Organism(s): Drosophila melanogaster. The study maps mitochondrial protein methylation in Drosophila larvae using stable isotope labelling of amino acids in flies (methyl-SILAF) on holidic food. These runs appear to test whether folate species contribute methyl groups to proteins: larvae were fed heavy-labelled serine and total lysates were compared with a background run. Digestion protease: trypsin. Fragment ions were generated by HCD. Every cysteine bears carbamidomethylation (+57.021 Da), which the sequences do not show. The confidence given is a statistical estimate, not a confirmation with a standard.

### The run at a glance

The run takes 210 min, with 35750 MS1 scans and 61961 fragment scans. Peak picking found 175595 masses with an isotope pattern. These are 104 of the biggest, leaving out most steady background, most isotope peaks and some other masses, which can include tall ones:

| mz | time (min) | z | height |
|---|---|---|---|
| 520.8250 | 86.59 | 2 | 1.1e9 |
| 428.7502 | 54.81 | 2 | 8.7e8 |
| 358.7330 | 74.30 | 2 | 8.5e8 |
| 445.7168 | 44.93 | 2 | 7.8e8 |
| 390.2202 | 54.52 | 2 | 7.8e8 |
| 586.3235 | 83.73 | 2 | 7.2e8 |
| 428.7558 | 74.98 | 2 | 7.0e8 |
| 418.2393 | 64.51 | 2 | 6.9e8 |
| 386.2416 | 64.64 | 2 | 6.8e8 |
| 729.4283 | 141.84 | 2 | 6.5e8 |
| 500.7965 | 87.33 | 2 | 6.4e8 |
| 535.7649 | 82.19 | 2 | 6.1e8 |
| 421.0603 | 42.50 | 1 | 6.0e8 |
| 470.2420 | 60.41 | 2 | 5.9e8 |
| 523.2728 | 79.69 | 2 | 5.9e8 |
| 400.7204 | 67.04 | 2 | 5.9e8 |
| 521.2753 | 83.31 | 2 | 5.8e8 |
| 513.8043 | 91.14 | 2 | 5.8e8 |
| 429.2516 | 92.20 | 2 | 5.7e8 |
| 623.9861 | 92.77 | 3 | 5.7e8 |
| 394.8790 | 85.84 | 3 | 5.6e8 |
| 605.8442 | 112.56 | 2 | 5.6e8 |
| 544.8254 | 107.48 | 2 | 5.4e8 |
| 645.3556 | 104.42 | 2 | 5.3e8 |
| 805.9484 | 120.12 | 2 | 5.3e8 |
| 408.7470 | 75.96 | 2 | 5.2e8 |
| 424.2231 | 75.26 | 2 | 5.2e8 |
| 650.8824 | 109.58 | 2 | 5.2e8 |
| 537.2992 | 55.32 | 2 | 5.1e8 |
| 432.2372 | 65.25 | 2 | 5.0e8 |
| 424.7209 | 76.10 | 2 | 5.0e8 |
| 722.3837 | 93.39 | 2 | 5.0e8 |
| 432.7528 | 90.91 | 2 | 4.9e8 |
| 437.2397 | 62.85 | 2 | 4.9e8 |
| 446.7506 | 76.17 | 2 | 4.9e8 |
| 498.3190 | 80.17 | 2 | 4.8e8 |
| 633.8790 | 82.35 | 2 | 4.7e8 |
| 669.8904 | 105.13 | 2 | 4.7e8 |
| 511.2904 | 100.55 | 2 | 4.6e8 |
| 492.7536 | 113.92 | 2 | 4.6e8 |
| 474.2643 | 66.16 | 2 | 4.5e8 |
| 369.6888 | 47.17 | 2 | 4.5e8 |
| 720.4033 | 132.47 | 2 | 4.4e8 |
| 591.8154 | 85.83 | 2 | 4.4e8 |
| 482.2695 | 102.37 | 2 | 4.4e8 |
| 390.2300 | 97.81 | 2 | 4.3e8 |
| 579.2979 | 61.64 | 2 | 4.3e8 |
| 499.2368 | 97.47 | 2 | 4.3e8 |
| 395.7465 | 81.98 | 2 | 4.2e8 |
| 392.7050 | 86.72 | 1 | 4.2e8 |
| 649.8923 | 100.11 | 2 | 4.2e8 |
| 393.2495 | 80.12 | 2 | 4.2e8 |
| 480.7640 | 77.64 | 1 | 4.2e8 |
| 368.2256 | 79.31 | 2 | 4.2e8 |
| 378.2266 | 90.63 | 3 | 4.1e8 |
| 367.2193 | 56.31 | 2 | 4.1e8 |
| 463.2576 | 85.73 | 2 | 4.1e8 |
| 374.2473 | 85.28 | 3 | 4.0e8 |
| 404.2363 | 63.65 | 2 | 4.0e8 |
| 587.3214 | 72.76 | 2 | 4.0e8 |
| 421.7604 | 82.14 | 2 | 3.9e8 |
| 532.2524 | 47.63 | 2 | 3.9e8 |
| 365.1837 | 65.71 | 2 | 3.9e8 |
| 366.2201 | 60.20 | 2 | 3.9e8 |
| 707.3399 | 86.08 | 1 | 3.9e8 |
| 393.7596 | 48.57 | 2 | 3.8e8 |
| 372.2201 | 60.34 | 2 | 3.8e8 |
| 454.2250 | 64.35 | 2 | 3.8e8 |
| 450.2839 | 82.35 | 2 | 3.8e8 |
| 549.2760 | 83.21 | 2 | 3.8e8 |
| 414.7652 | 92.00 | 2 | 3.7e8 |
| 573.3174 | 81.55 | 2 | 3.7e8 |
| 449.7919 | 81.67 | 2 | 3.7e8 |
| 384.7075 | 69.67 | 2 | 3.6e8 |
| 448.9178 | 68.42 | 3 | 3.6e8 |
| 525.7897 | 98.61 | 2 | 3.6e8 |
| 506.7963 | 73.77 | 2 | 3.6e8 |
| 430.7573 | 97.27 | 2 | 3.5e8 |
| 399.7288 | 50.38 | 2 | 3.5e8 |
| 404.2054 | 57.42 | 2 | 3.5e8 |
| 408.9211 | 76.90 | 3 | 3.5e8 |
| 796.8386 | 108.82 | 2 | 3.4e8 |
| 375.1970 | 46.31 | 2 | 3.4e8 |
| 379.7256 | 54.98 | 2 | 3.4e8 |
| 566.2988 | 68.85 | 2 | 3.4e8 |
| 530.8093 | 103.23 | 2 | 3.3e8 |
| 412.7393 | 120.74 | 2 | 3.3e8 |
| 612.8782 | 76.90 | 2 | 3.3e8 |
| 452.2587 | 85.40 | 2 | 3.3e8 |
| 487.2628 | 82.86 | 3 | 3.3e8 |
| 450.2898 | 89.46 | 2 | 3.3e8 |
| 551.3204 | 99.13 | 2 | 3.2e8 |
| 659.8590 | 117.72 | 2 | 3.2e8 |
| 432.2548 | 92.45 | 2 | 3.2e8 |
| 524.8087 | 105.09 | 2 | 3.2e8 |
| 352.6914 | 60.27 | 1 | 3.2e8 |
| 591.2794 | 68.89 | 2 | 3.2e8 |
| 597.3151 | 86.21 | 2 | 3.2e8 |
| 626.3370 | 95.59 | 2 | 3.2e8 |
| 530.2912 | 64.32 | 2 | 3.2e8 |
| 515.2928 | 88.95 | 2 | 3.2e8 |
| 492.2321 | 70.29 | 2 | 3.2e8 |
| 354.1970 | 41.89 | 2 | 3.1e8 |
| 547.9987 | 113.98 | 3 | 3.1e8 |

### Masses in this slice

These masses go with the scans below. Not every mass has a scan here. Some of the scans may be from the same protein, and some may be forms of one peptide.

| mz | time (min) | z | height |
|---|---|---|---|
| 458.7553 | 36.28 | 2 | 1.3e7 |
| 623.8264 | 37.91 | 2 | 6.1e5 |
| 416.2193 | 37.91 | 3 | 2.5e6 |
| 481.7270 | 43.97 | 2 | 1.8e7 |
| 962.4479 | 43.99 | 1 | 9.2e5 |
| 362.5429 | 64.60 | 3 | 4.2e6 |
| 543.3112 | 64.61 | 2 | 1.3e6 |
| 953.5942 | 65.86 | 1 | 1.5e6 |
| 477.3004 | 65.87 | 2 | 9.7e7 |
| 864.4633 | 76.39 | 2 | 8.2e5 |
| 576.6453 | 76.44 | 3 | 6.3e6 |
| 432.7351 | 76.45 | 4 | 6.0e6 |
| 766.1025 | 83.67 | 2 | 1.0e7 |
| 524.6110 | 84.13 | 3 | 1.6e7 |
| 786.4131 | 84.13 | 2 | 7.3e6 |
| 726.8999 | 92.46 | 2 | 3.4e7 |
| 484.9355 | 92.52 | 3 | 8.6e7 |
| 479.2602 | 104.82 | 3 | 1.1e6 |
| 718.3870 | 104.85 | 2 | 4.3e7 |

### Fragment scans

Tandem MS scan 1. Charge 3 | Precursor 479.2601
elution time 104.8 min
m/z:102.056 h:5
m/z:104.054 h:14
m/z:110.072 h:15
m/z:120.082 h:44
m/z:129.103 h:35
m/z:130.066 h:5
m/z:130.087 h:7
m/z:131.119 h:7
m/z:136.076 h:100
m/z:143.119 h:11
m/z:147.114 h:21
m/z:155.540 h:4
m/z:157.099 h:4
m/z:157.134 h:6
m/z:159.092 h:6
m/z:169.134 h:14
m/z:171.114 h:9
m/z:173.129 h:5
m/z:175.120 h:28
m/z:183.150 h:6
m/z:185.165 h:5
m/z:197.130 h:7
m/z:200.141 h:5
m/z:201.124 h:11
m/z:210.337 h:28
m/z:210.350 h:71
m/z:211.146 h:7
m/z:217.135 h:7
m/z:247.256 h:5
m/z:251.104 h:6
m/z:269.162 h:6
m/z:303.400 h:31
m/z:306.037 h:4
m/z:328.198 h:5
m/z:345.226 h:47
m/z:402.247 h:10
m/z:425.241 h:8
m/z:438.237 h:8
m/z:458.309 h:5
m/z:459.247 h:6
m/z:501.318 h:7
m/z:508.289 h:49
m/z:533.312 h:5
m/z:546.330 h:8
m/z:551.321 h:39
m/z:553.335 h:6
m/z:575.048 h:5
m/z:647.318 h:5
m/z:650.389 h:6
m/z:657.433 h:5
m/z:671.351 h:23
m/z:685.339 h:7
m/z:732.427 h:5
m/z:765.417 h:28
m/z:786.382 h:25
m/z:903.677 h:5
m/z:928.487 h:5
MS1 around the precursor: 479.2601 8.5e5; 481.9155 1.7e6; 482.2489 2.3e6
Peak identities:
- 136.076: immonium Y
- 143.119: int(GL-CO)
- 171.114: int(GL)
- 175.120: y1+
- 183.150: int(PL-CO)
- 211.146: int(PL)
- 328.198: y3-NH3+
- 345.226: y3+
- 425.241: int(PLVD)
- 438.237: b4+
- 508.289: y4+
- 533.312: b5-H2O+
- 551.321: b5+
- 650.389: b6+
- 671.351: y5+
- 765.417: b7+
- 786.382: y6+
- 928.487: b8+
Candidate sequences:
- (-17.03)-QTKPLVDYYGLR, probability 0.99

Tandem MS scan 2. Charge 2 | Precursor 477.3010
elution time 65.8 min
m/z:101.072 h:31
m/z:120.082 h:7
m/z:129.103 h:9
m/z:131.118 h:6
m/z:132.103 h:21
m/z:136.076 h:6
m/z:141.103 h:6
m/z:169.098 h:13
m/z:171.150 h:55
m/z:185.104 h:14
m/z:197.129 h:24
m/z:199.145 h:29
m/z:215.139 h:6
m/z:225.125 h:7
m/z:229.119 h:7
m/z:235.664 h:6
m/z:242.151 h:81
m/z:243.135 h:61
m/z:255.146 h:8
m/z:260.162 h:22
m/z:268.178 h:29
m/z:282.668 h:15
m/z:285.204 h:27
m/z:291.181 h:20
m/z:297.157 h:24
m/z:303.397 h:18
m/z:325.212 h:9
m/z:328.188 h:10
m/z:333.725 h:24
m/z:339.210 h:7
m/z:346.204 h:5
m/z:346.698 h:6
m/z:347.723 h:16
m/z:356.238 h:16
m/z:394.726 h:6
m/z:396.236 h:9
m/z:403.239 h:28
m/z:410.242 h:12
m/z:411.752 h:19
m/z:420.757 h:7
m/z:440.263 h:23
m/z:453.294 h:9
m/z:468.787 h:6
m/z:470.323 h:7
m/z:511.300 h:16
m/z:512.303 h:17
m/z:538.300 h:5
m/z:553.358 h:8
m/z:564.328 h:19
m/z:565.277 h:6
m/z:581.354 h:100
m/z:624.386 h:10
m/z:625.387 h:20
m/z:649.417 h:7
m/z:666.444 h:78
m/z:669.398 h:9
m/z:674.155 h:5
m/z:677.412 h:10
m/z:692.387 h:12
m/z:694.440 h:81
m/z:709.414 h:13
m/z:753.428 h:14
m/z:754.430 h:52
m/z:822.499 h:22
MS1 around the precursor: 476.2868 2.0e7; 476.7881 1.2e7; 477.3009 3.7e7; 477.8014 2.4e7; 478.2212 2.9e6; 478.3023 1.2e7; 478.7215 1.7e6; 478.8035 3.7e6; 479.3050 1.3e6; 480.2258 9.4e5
Peak identities:
- 101.072: immonium Q
- 132.103: y1+
- 141.103: int(PA-CO)
- 169.098: int(PA)
- 242.151: y2-H2O+
- 243.135: y2-NH3+
- 260.162: y2+
- 268.178: b2-NH3+
- 282.668: b5-NH3++
- 285.204: b2+
- 291.181: b5++
- 297.157: int(PAQ)
- 339.210: b6-NH3++
- 347.723: b6++
- 403.239: b7-NH3++
- 410.242: int(PAQI)
- 411.752: b7++
- 453.294: b4+
- 468.787: p-NH3++
- 538.300: int(PAQIQ)
- 553.358: a5+
- 564.328: b5-NH3+
- 581.354: b5+
- 666.444: a6+
- 669.398: y6+
- 677.412: b6-NH3+
- 694.440: b6+
- 822.499: b7+
Candidate sequences:
- KRPAQIQL, probability 0.99
Likely co-fragmented peptide: VVEIAPAPR (2+), giving b2+ 199.145, b3+ 328.188, y4+ 440.263, y5+ 511.300, y6+ 624.386, y7+ 753.428

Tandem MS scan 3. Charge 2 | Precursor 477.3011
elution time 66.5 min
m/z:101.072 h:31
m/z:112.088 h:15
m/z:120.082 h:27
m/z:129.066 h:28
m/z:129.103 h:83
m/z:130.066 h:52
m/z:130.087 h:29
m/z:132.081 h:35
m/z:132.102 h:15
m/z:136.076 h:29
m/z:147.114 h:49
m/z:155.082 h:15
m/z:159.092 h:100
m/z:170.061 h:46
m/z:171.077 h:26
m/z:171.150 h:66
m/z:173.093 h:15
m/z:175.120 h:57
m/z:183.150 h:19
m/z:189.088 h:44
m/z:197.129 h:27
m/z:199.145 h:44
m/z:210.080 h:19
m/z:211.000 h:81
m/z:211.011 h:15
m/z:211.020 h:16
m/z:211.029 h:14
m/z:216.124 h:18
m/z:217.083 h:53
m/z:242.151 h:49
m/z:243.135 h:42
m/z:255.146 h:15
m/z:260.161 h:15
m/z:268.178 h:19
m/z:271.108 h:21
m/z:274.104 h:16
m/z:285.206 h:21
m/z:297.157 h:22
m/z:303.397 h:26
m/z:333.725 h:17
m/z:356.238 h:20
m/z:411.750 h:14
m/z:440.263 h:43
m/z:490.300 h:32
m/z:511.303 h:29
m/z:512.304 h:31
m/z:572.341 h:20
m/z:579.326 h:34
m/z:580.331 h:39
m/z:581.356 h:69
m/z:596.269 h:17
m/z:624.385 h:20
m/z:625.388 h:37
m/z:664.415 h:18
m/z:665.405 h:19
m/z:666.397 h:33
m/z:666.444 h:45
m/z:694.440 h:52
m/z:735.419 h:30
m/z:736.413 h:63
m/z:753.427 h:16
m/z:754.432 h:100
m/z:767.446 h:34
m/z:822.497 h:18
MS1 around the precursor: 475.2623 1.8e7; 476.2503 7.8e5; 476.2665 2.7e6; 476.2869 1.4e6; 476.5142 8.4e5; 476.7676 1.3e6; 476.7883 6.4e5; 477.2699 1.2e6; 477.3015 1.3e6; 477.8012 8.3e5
Same precursor as scan 2. Recurring here: that scan's b2+, b5+, b6+, b7+, b7++, y1+ and y2+.
Peak identities:
- 101.072: immonium Q
- 112.088: immonium R-NH3
- 132.102: y1+
- 242.151: y2-H2O+
- 243.135: y2-NH3+
- 260.161: y2+
- 268.178: b2-NH3+
- 285.206: b2+
- 411.750: b7++
- 572.341: y5+
- 581.356: b5+
- 666.444: a6+
- 694.440: b6+
- 822.497: b7+
Candidate sequences:
- KRPAQIQL, probability 0.90

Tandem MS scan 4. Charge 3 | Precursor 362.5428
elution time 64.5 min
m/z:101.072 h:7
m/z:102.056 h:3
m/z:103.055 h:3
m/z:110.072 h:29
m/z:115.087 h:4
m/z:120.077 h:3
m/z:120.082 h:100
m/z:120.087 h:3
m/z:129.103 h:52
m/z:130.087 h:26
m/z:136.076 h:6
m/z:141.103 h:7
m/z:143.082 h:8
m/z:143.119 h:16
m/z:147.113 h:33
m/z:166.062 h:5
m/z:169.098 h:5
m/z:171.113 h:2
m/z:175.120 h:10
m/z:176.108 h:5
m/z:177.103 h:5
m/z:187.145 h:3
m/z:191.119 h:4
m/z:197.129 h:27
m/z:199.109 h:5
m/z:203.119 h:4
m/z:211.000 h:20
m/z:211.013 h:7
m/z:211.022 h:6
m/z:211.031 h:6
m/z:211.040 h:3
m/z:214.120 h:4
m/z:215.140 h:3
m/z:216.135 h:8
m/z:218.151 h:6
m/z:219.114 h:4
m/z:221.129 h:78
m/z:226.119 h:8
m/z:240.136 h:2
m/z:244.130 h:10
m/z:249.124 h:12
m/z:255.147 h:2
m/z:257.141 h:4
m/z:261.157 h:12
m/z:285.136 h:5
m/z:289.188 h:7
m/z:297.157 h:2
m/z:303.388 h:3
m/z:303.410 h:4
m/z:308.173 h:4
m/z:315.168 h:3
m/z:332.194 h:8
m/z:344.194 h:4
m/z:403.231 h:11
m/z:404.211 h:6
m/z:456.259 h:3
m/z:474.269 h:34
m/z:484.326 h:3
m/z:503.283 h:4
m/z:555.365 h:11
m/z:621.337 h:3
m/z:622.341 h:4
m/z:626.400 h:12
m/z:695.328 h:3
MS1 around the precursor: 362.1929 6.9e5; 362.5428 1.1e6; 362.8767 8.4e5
Peak identities:
- 110.072: immonium H
- 120.082: immonium F
- 129.103: y1-H2O+
- 130.087: y1-NH3+
- 143.119: a2+
- 147.113: y1+
- 171.113: b2+
- 218.151: y2+
- 289.188: y3+
- 308.173: b3+
- 404.211: y4+
- 503.283: y5+
Candidate sequences:
- GLHFKVDAAK, probability 0.99

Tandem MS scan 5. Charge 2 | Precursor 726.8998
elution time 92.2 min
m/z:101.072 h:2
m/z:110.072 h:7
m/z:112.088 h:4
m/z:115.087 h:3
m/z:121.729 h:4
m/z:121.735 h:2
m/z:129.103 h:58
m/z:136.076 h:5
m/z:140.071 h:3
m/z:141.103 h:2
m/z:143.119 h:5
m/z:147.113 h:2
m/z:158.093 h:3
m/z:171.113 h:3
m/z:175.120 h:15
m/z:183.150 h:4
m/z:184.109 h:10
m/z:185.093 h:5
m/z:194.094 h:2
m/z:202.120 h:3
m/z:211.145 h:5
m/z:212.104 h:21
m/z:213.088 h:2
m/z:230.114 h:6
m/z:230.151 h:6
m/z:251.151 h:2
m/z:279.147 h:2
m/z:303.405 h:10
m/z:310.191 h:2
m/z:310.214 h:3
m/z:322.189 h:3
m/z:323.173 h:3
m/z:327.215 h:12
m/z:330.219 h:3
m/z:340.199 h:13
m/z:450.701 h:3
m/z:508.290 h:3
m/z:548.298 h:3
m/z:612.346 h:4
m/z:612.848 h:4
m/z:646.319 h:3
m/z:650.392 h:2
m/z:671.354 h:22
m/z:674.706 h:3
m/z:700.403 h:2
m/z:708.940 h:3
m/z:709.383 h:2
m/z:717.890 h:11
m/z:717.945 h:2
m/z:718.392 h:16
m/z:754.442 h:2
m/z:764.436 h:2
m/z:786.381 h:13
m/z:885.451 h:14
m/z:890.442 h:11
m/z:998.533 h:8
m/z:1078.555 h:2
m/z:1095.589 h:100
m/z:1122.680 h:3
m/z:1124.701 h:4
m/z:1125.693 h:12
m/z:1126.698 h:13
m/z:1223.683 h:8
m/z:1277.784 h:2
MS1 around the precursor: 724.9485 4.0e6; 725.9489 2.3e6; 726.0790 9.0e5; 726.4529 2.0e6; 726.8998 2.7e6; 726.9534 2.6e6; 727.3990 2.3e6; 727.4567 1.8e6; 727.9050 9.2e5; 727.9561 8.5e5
Compared with scan 1, this peptide measures about 17.03 Da heavier. Shared peaks include that scan's y1+, y4+, y5+ and y6+.
Peak identities:
- 101.072: a1+
- 112.088: immonium R-NH3
- 136.076: immonium Y
- 143.119: int(GL-CO)
- 158.093: y1-NH3+
- 171.113: int(GL)
- 175.120: y1+
- 183.150: int(PL-CO)
- 202.120: a2+
- 211.145: int(PL)
- 212.104: b2-H2O+
- 213.088: b2-NH3+
- 230.114: b2+
- 230.151: int(TK)
- 310.214: int(PLV)
- 327.215: y3-H2O+
- 340.199: b3-H2O+
- 508.290: y4+
- 548.298: y9++
- 612.346: y10++
- 612.848: y10++ iso1
- 650.392: b6-NH3+
- 671.354: y5+
- 717.890: p-H2O++
- 718.392: p-NH3++
- 764.436: b7-H2O+
- 786.381: y6+
- 885.451: y7+
- 998.533: y8+
- 1078.555: y9-NH3+
- 1095.589: y9+
- 1223.683: y10+
Candidate sequences:
- QTKPLVDYYGLR, probability 0.99

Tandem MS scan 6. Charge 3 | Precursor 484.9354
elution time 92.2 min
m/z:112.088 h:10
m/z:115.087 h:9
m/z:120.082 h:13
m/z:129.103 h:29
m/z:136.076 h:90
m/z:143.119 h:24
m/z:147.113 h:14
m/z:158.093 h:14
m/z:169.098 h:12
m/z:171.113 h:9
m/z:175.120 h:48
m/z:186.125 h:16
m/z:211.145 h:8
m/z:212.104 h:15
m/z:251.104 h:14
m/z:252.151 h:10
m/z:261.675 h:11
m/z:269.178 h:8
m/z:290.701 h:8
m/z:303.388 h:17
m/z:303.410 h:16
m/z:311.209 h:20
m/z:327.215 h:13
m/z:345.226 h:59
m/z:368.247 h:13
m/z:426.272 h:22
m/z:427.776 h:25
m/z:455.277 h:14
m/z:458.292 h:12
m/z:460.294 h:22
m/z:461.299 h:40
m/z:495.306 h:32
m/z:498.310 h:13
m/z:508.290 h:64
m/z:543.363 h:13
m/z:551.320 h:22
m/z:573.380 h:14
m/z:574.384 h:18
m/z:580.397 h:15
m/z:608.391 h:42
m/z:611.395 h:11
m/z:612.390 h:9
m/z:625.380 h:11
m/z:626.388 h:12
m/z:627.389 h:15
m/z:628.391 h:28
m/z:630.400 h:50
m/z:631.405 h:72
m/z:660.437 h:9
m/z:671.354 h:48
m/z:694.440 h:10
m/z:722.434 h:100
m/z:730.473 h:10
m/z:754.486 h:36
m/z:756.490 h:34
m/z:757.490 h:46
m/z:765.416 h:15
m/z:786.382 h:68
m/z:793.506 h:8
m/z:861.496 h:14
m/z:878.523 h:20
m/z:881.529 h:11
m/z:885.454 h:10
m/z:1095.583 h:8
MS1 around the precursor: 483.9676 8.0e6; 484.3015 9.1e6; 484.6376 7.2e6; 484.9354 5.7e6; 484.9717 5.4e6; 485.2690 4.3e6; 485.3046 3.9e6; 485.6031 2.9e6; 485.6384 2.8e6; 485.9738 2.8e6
The same neutral mass as scan 5, at another charge and at about the same time. Recurring here: that scan's y1+, y4+, y5+, y6+, y7+ and y9+.
Peak identities:
- 112.088: immonium R-NH3
- 136.076: immonium Y
- 158.093: y1-NH3+
- 175.120: y1+
- 212.104: b2-H2O+
- 327.215: y3-H2O+
- 345.226: y3+
- 508.290: y4+
- 551.320: b5-NH3+
- 671.354: y5+
- 765.416: b7-NH3+
- 786.382: y6+
- 885.454: y7+
- 1095.583: y9+
Candidate sequences:
- QTKPLVDYYGLR, probability 0.99

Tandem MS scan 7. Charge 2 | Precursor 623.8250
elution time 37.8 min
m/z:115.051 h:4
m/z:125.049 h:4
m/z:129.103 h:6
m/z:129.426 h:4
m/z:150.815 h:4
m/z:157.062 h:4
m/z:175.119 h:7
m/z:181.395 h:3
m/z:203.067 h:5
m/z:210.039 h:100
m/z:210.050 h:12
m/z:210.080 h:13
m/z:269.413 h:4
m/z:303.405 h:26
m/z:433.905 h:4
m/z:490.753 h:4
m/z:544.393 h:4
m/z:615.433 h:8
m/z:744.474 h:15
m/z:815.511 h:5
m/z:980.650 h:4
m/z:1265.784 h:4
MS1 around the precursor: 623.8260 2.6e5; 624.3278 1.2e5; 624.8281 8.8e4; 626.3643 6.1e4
Peak identities:
- 175.119: y1+
- 203.067: b2+
- 544.393: y4+
- 615.433: y5+
- 744.474: y6+
- 815.511: y7+
Candidate sequences:
- SDDNAEALKKR, probability 0.99

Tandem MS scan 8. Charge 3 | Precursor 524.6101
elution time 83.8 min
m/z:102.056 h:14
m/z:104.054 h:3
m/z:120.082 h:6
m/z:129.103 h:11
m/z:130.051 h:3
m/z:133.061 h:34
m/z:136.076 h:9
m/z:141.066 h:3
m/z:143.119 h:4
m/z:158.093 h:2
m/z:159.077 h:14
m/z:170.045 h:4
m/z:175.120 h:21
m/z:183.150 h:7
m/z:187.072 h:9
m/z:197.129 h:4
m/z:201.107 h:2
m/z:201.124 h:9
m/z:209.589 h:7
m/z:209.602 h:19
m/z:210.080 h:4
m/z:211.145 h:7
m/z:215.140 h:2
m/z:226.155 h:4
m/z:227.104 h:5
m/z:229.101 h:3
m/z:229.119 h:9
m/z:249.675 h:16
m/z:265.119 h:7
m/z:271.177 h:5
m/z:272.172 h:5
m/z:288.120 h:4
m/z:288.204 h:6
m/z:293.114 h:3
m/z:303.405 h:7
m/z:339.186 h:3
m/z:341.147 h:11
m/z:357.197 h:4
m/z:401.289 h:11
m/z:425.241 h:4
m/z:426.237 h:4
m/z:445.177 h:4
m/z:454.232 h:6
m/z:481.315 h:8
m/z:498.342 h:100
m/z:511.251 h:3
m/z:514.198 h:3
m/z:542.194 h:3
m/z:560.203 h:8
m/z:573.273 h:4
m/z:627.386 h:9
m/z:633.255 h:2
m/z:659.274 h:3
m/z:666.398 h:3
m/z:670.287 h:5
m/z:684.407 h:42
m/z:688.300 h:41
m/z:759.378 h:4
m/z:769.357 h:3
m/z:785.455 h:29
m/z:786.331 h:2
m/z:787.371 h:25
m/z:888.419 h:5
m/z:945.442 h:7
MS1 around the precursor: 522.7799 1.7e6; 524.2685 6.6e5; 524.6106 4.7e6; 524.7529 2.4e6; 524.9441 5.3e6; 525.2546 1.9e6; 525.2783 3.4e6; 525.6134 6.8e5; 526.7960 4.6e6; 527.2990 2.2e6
Peak identities:
- 102.056: immonium E
- 104.054: immonium M
- 141.066: int(TG-H2O)
- 158.093: y1-NH3+
- 159.077: int(TG)
- 175.120: y1+
- 183.150: int(PL-CO)
- 187.072: int(GE)
- 201.107: int(PM-CO)
- 201.124: int(VT)
- 211.145: int(PL)
- 226.155: b2+
- 227.104: int(EP)
- 229.101: int(PM)
- 249.675: y4++
- 271.177: y2-NH3+
- 288.120: int(TGE)
- 288.204: y2+
- 339.186: b3-H2O+
- 357.197: b3+
- 401.289: y3+
- 445.177: int(PMTD)
- 481.315: y4-NH3+
- 498.342: y4+
- 560.203: int(PMTDD)
- 573.273: b5+
- 627.386: y5+
- 659.274: int(PMTDDV)
- 666.398: y6-H2O+
- 670.287: b6-H2O+
- 684.407: y6+
- 688.300: b6+
- 759.378: a7+
- 769.357: b7-H2O+
- 785.455: y7+
- 787.371: b7+
- 888.419: b8+
- 945.442: b9+
Candidate sequences:
- KPMTDDVTGEPLIR, probability 0.99

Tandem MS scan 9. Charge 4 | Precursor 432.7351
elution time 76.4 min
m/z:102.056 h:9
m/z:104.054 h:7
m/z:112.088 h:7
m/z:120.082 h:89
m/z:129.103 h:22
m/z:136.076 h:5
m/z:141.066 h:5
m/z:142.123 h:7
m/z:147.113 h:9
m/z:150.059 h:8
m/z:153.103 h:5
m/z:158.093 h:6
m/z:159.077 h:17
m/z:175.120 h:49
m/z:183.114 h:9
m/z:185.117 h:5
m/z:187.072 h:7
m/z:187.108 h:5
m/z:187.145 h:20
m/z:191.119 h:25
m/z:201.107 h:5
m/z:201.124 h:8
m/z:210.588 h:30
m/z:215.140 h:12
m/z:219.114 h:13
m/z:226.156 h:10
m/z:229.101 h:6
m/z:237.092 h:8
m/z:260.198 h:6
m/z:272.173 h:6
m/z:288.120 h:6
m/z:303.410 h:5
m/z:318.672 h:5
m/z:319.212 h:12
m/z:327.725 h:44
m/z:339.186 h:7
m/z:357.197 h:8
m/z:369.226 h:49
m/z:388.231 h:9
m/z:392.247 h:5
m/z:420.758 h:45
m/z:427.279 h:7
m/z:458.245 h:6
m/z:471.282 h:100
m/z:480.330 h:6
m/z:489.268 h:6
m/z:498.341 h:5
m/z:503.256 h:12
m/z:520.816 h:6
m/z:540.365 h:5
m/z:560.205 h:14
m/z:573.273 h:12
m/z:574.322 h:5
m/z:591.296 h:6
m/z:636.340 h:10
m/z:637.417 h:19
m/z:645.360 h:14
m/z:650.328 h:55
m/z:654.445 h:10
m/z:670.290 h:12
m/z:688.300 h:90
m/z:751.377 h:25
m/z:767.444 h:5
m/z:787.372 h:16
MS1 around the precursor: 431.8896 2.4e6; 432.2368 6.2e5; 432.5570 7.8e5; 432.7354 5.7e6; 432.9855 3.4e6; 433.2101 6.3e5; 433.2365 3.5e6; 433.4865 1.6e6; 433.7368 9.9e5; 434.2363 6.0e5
Against scan 8, the neutral mass is about 156.10 Da heavier. Recurring here: that scan's b2+, b3+, b5+, b6+, b7+ and y1+. Shifted by that mass, divided by the ion's charge: scan 8's y4+ to 654.445 (y5+ here), y4++ to 327.725 (y5++ here).
Peak identities:
- 102.056: immonium E
- 104.054: immonium M
- 112.088: immonium R-NH3
- 141.066: int(TG-H2O)
- 158.093: y1-NH3+
- 159.077: int(TG)
- 175.120: y1+
- 183.114: int(VT-H2O)
- 187.072: int(GE)
- 201.107: int(PM-CO)
- 201.124: int(VT)
- 226.156: b2+
- 229.101: int(PM)
- 288.120: int(TGE)
- 319.212: y5-NH3++
- 327.725: y5++
- 339.186: b3-H2O+
- 357.197: b3+
- 392.247: y6++
- 420.758: y7++
- 427.279: y3-NH3+
- 458.245: b4+
- 471.282: y8++
- 480.330: int(PLIR)
- 520.816: y9++
- 540.365: y4-NH3+
- 560.205: int(PMTDD)
- 573.273: b5+
- 637.417: y5-NH3+
- 654.445: y5+
- 670.290: b6-H2O+
- 688.300: b6+
- 787.372: b7+
Candidate sequences:
- KPMTDDVTGEPLIRR, probability 0.99

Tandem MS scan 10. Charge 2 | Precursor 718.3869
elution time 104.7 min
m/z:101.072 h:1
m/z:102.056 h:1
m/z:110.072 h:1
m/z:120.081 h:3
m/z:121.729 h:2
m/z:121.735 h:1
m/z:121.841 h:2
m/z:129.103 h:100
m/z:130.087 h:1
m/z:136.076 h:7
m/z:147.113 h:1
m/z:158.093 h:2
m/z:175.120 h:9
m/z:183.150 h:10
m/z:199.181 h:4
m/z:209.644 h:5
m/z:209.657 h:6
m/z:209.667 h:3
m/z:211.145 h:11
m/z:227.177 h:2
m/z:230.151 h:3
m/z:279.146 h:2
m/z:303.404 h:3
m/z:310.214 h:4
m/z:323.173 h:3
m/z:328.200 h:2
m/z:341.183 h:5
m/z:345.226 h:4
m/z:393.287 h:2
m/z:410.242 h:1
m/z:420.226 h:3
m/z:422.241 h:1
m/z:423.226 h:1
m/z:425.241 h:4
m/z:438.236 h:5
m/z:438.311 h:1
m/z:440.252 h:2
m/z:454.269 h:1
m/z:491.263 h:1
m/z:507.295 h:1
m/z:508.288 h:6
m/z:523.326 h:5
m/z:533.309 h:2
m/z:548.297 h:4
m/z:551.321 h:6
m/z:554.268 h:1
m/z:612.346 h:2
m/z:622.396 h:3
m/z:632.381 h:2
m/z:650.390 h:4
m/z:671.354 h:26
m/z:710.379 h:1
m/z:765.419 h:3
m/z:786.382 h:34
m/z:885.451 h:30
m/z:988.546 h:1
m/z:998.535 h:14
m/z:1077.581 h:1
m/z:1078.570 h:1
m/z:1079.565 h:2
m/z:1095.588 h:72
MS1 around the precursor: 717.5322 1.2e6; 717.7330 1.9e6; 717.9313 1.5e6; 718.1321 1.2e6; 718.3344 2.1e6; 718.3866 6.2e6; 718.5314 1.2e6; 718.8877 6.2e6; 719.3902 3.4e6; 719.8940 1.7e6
The same neutral mass as scan 1, in a different charge state and at about the same time. Shared peaks include that scan's b5+, b6+, b7+, y1+, y3+, y4+, y5+ and y6+.
Peak identities:
- 101.072: immonium Q
- 136.076: immonium Y
- 158.093: y1-NH3+
- 175.120: y1+
- 183.150: int(PL-CO)
- 211.145: int(PL)
- 230.151: int(TK)
- 310.214: int(PLV)
- 323.173: b3-H2O+
- 328.200: y3-NH3+
- 341.183: b3+
- 345.226: y3+
- 410.242: a4+
- 420.226: b4-H2O+
- 425.241: int(PLVD)
- 438.236: b4+
- 438.311: int(KPLV)
- 491.263: y4-NH3+
- 508.288: y4+
- 523.326: a5+
- 533.309: b5-H2O+
- 548.297: y9++
- 551.321: b5+
- 612.346: y10++
- 622.396: a6+
- 632.381: b6-H2O+
- 650.390: b6+
- 671.354: y5+
- 765.419: b7+
- 786.382: y6+
- 885.451: y7+
- 998.535: y8+
- 1077.581: y9-H2O+
- 1078.570: y9-NH3+
- 1079.565: y9-NH3+ iso1
- 1095.588: y9+
Candidate sequences:
- (-17.03)-QTKPLVDYYGLR, probability 0.99

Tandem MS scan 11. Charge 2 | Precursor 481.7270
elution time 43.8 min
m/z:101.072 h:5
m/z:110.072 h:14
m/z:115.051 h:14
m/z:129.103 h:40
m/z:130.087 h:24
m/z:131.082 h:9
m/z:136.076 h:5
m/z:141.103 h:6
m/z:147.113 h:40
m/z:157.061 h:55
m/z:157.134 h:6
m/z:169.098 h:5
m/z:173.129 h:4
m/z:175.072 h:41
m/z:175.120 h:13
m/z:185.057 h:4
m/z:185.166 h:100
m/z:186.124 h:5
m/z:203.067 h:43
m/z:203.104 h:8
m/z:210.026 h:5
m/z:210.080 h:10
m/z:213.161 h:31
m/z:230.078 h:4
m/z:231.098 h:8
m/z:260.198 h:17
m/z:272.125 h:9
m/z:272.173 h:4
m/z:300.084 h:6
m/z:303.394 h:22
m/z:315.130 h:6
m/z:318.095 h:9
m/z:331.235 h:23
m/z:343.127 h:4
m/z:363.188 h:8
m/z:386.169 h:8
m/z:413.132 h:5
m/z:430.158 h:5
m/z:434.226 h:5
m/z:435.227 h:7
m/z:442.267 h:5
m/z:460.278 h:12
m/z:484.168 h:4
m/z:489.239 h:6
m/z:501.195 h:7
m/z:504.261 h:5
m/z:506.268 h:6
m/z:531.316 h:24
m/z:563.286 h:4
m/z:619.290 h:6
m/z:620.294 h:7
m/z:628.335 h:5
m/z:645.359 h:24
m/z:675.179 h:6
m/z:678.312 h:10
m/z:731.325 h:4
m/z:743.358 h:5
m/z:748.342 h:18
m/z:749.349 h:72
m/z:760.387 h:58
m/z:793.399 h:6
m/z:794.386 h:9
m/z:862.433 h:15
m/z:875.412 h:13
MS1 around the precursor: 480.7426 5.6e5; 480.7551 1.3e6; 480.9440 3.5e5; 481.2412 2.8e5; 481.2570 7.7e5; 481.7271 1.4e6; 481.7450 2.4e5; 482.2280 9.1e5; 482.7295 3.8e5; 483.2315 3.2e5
Against scan 7, the neutral mass is about 284.20 Da lighter. The peaks in common include scan 7's b2+. Moved by the same mass: scan 7's y4+ to 260.198 (y2+ here), y5+ to 331.235 (y3+ here), y6+ to 460.278 (y4+ here), y7+ to 531.316 (y5+ here).
Peak identities:
- 129.103: y1-H2O+
- 130.087: y1-NH3+
- 147.113: y1+
- 175.072: a2+
- 185.057: b2-H2O+
- 203.067: b2+
- 260.198: y2+
- 272.125: int(AEA)
- 300.084: b3-H2O+
- 315.130: int(NAE)
- 318.095: b3+
- 331.235: y3+
- 386.169: int(NAEA)
- 430.158: int(DNAE)
- 442.267: y4-H2O+
- 460.278: y4+
- 531.316: y5+
- 628.335: y6-NH3+
- 645.359: y6+
- 743.358: y7-NH3+
- 760.387: y7+
- 875.412: y8+
Candidate sequences:
- SDDNAEALK, probability 0.99

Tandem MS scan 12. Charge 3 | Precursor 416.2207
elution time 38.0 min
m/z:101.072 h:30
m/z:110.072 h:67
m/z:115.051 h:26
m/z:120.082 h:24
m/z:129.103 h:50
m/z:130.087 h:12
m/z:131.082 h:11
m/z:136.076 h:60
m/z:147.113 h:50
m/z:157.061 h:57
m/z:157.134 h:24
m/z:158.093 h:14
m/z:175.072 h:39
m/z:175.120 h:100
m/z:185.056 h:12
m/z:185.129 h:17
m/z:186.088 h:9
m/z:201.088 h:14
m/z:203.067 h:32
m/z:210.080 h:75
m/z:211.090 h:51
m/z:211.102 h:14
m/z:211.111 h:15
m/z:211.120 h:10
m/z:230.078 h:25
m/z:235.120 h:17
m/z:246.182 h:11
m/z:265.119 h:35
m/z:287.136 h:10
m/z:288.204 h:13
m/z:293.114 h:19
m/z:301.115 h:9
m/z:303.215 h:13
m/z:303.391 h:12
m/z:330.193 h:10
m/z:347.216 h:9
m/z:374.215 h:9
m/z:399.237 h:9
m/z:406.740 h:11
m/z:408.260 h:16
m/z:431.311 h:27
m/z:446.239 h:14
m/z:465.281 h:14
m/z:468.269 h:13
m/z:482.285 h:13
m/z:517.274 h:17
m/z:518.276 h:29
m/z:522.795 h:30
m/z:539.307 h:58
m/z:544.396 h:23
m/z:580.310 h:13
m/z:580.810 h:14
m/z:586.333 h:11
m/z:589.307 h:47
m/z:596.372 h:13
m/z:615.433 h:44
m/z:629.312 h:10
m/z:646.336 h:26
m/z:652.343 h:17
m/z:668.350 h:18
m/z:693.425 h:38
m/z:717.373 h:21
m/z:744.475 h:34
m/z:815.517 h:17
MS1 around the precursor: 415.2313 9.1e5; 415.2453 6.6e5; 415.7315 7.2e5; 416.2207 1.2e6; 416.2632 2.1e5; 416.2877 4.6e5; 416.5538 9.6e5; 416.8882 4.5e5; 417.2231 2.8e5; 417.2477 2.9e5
Same neutral mass as scan 7, at another charge and at about the same time. Recurring here: scan 7's b2+, y1+, y4+, y5+, y6+ and y7+.
Peak identities:
- 158.093: y1-NH3+
- 175.072: a2+
- 175.120: y1+
- 185.056: b2-H2O+
- 203.067: b2+
- 301.115: int(DNA)
- 303.215: y2+
- 408.260: y7++
- 431.311: y3+
- 465.281: y8++
- 522.795: y9++
- 544.396: y4+
- 580.310: y10++
- 580.810: y10++ iso1
- 615.433: y5+
- 744.475: y6+
- 815.517: y7+
Candidate sequences:
- SDDNAEALKKR, probability 0.99

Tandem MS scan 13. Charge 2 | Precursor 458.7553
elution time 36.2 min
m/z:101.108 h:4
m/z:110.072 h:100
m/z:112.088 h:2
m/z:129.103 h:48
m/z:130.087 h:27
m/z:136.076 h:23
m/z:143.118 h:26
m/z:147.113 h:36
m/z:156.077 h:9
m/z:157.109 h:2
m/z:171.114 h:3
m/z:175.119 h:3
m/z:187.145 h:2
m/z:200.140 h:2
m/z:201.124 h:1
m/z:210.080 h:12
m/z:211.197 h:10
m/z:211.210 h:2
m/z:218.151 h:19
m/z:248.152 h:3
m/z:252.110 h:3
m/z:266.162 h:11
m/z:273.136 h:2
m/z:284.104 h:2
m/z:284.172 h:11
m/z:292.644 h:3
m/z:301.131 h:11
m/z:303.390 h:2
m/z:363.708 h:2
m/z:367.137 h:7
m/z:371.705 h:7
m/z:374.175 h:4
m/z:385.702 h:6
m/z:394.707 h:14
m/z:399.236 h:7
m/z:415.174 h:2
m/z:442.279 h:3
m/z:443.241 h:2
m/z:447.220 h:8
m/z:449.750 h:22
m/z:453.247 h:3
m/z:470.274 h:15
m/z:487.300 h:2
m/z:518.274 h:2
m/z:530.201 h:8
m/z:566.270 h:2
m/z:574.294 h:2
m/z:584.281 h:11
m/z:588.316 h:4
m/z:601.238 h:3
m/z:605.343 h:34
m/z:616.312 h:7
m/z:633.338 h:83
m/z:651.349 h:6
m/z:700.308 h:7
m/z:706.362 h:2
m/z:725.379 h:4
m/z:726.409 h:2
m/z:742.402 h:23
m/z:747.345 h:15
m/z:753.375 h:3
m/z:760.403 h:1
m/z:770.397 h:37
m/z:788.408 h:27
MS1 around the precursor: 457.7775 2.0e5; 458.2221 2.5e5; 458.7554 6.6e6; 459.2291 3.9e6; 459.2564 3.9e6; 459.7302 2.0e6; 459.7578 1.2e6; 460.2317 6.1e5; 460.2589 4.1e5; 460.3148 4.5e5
Peak identities:
- 101.108: immonium K
- 110.072: immonium H
- 112.088: immonium R-NH3
- 129.103: y1-H2O+
- 130.087: y1-NH3+
- 136.076: immonium Y
- 147.113: y1+
- 266.162: y2-H2O+
- 273.136: int(YH-CO)
- 284.172: y2+
- 301.131: int(YH)
- 385.702: b6++
- 399.236: b3+
- 442.279: a4+
- 449.750: p-H2O++
- 453.247: b4-NH3+
- 470.274: b4+
- 518.274: y4+
- 605.343: a5+
- 616.312: b5-NH3+
- 633.338: b5+
- 742.402: a6+
- 753.375: b6-NH3+
- 760.403: y6+
- 770.397: b6+
Candidate sequences:
- RLEAYHK, probability 0.99
Likely co-fragmented peptide: GIYHNDAK (2+), giving b2+ 171.114, y2+ 218.151, y4+ 447.220, y5+ 584.281, b6+ 700.308, y6+ 747.345

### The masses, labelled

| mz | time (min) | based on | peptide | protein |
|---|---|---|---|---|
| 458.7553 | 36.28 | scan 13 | RLEAYHK | Ak2 (or a close relative) |
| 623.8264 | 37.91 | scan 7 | SDDNAEALKKR | Ak2 |
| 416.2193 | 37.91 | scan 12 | SDDNAEALKKR | Ak2 |
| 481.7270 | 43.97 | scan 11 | SDDNAEALK | Ak2 |
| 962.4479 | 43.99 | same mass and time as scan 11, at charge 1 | SDDNAEALK | Ak2 |
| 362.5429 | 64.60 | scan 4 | GLHFKVDAAK | Ak2 |
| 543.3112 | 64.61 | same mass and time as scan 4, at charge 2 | GLHFKVDAAK | Ak2 |
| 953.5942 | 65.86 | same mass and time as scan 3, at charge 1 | KRPAQIQL | Ak2 |
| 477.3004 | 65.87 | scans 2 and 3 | KRPAQIQL | Ak2 |
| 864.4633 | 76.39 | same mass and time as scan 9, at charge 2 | KPMTDDVTGEPLIRR | Ak2 |
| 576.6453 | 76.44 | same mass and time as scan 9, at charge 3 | KPMTDDVTGEPLIRR | Ak2 |
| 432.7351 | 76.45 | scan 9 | KPMTDDVTGEPLIRR | Ak2 |
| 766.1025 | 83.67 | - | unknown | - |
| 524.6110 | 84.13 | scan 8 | KPMTDDVTGEPLIR | Ak2 |
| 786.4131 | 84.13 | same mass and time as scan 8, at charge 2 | KPMTDDVTGEPLIR | Ak2 |
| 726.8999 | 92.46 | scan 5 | QTKPLVDYYGLR | Ak2 |
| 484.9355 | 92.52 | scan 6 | QTKPLVDYYGLR | Ak2 |
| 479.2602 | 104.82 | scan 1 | (-17.03)-QTKPLVDYYGLR | Ak2 |
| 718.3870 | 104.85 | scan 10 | (-17.03)-QTKPLVDYYGLR | Ak2 |

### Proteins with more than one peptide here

- Scans 1, 2, 3, 4, 5, 6, 7, 8, 9, 10, 11, 12 and 13: 8 peptides of Adenylate kinase 2 (Ak2, Q9U915). These scans cover residues 164-217 and 233-240 of its 240 residues. 1 of the peptides could also come from a close relative.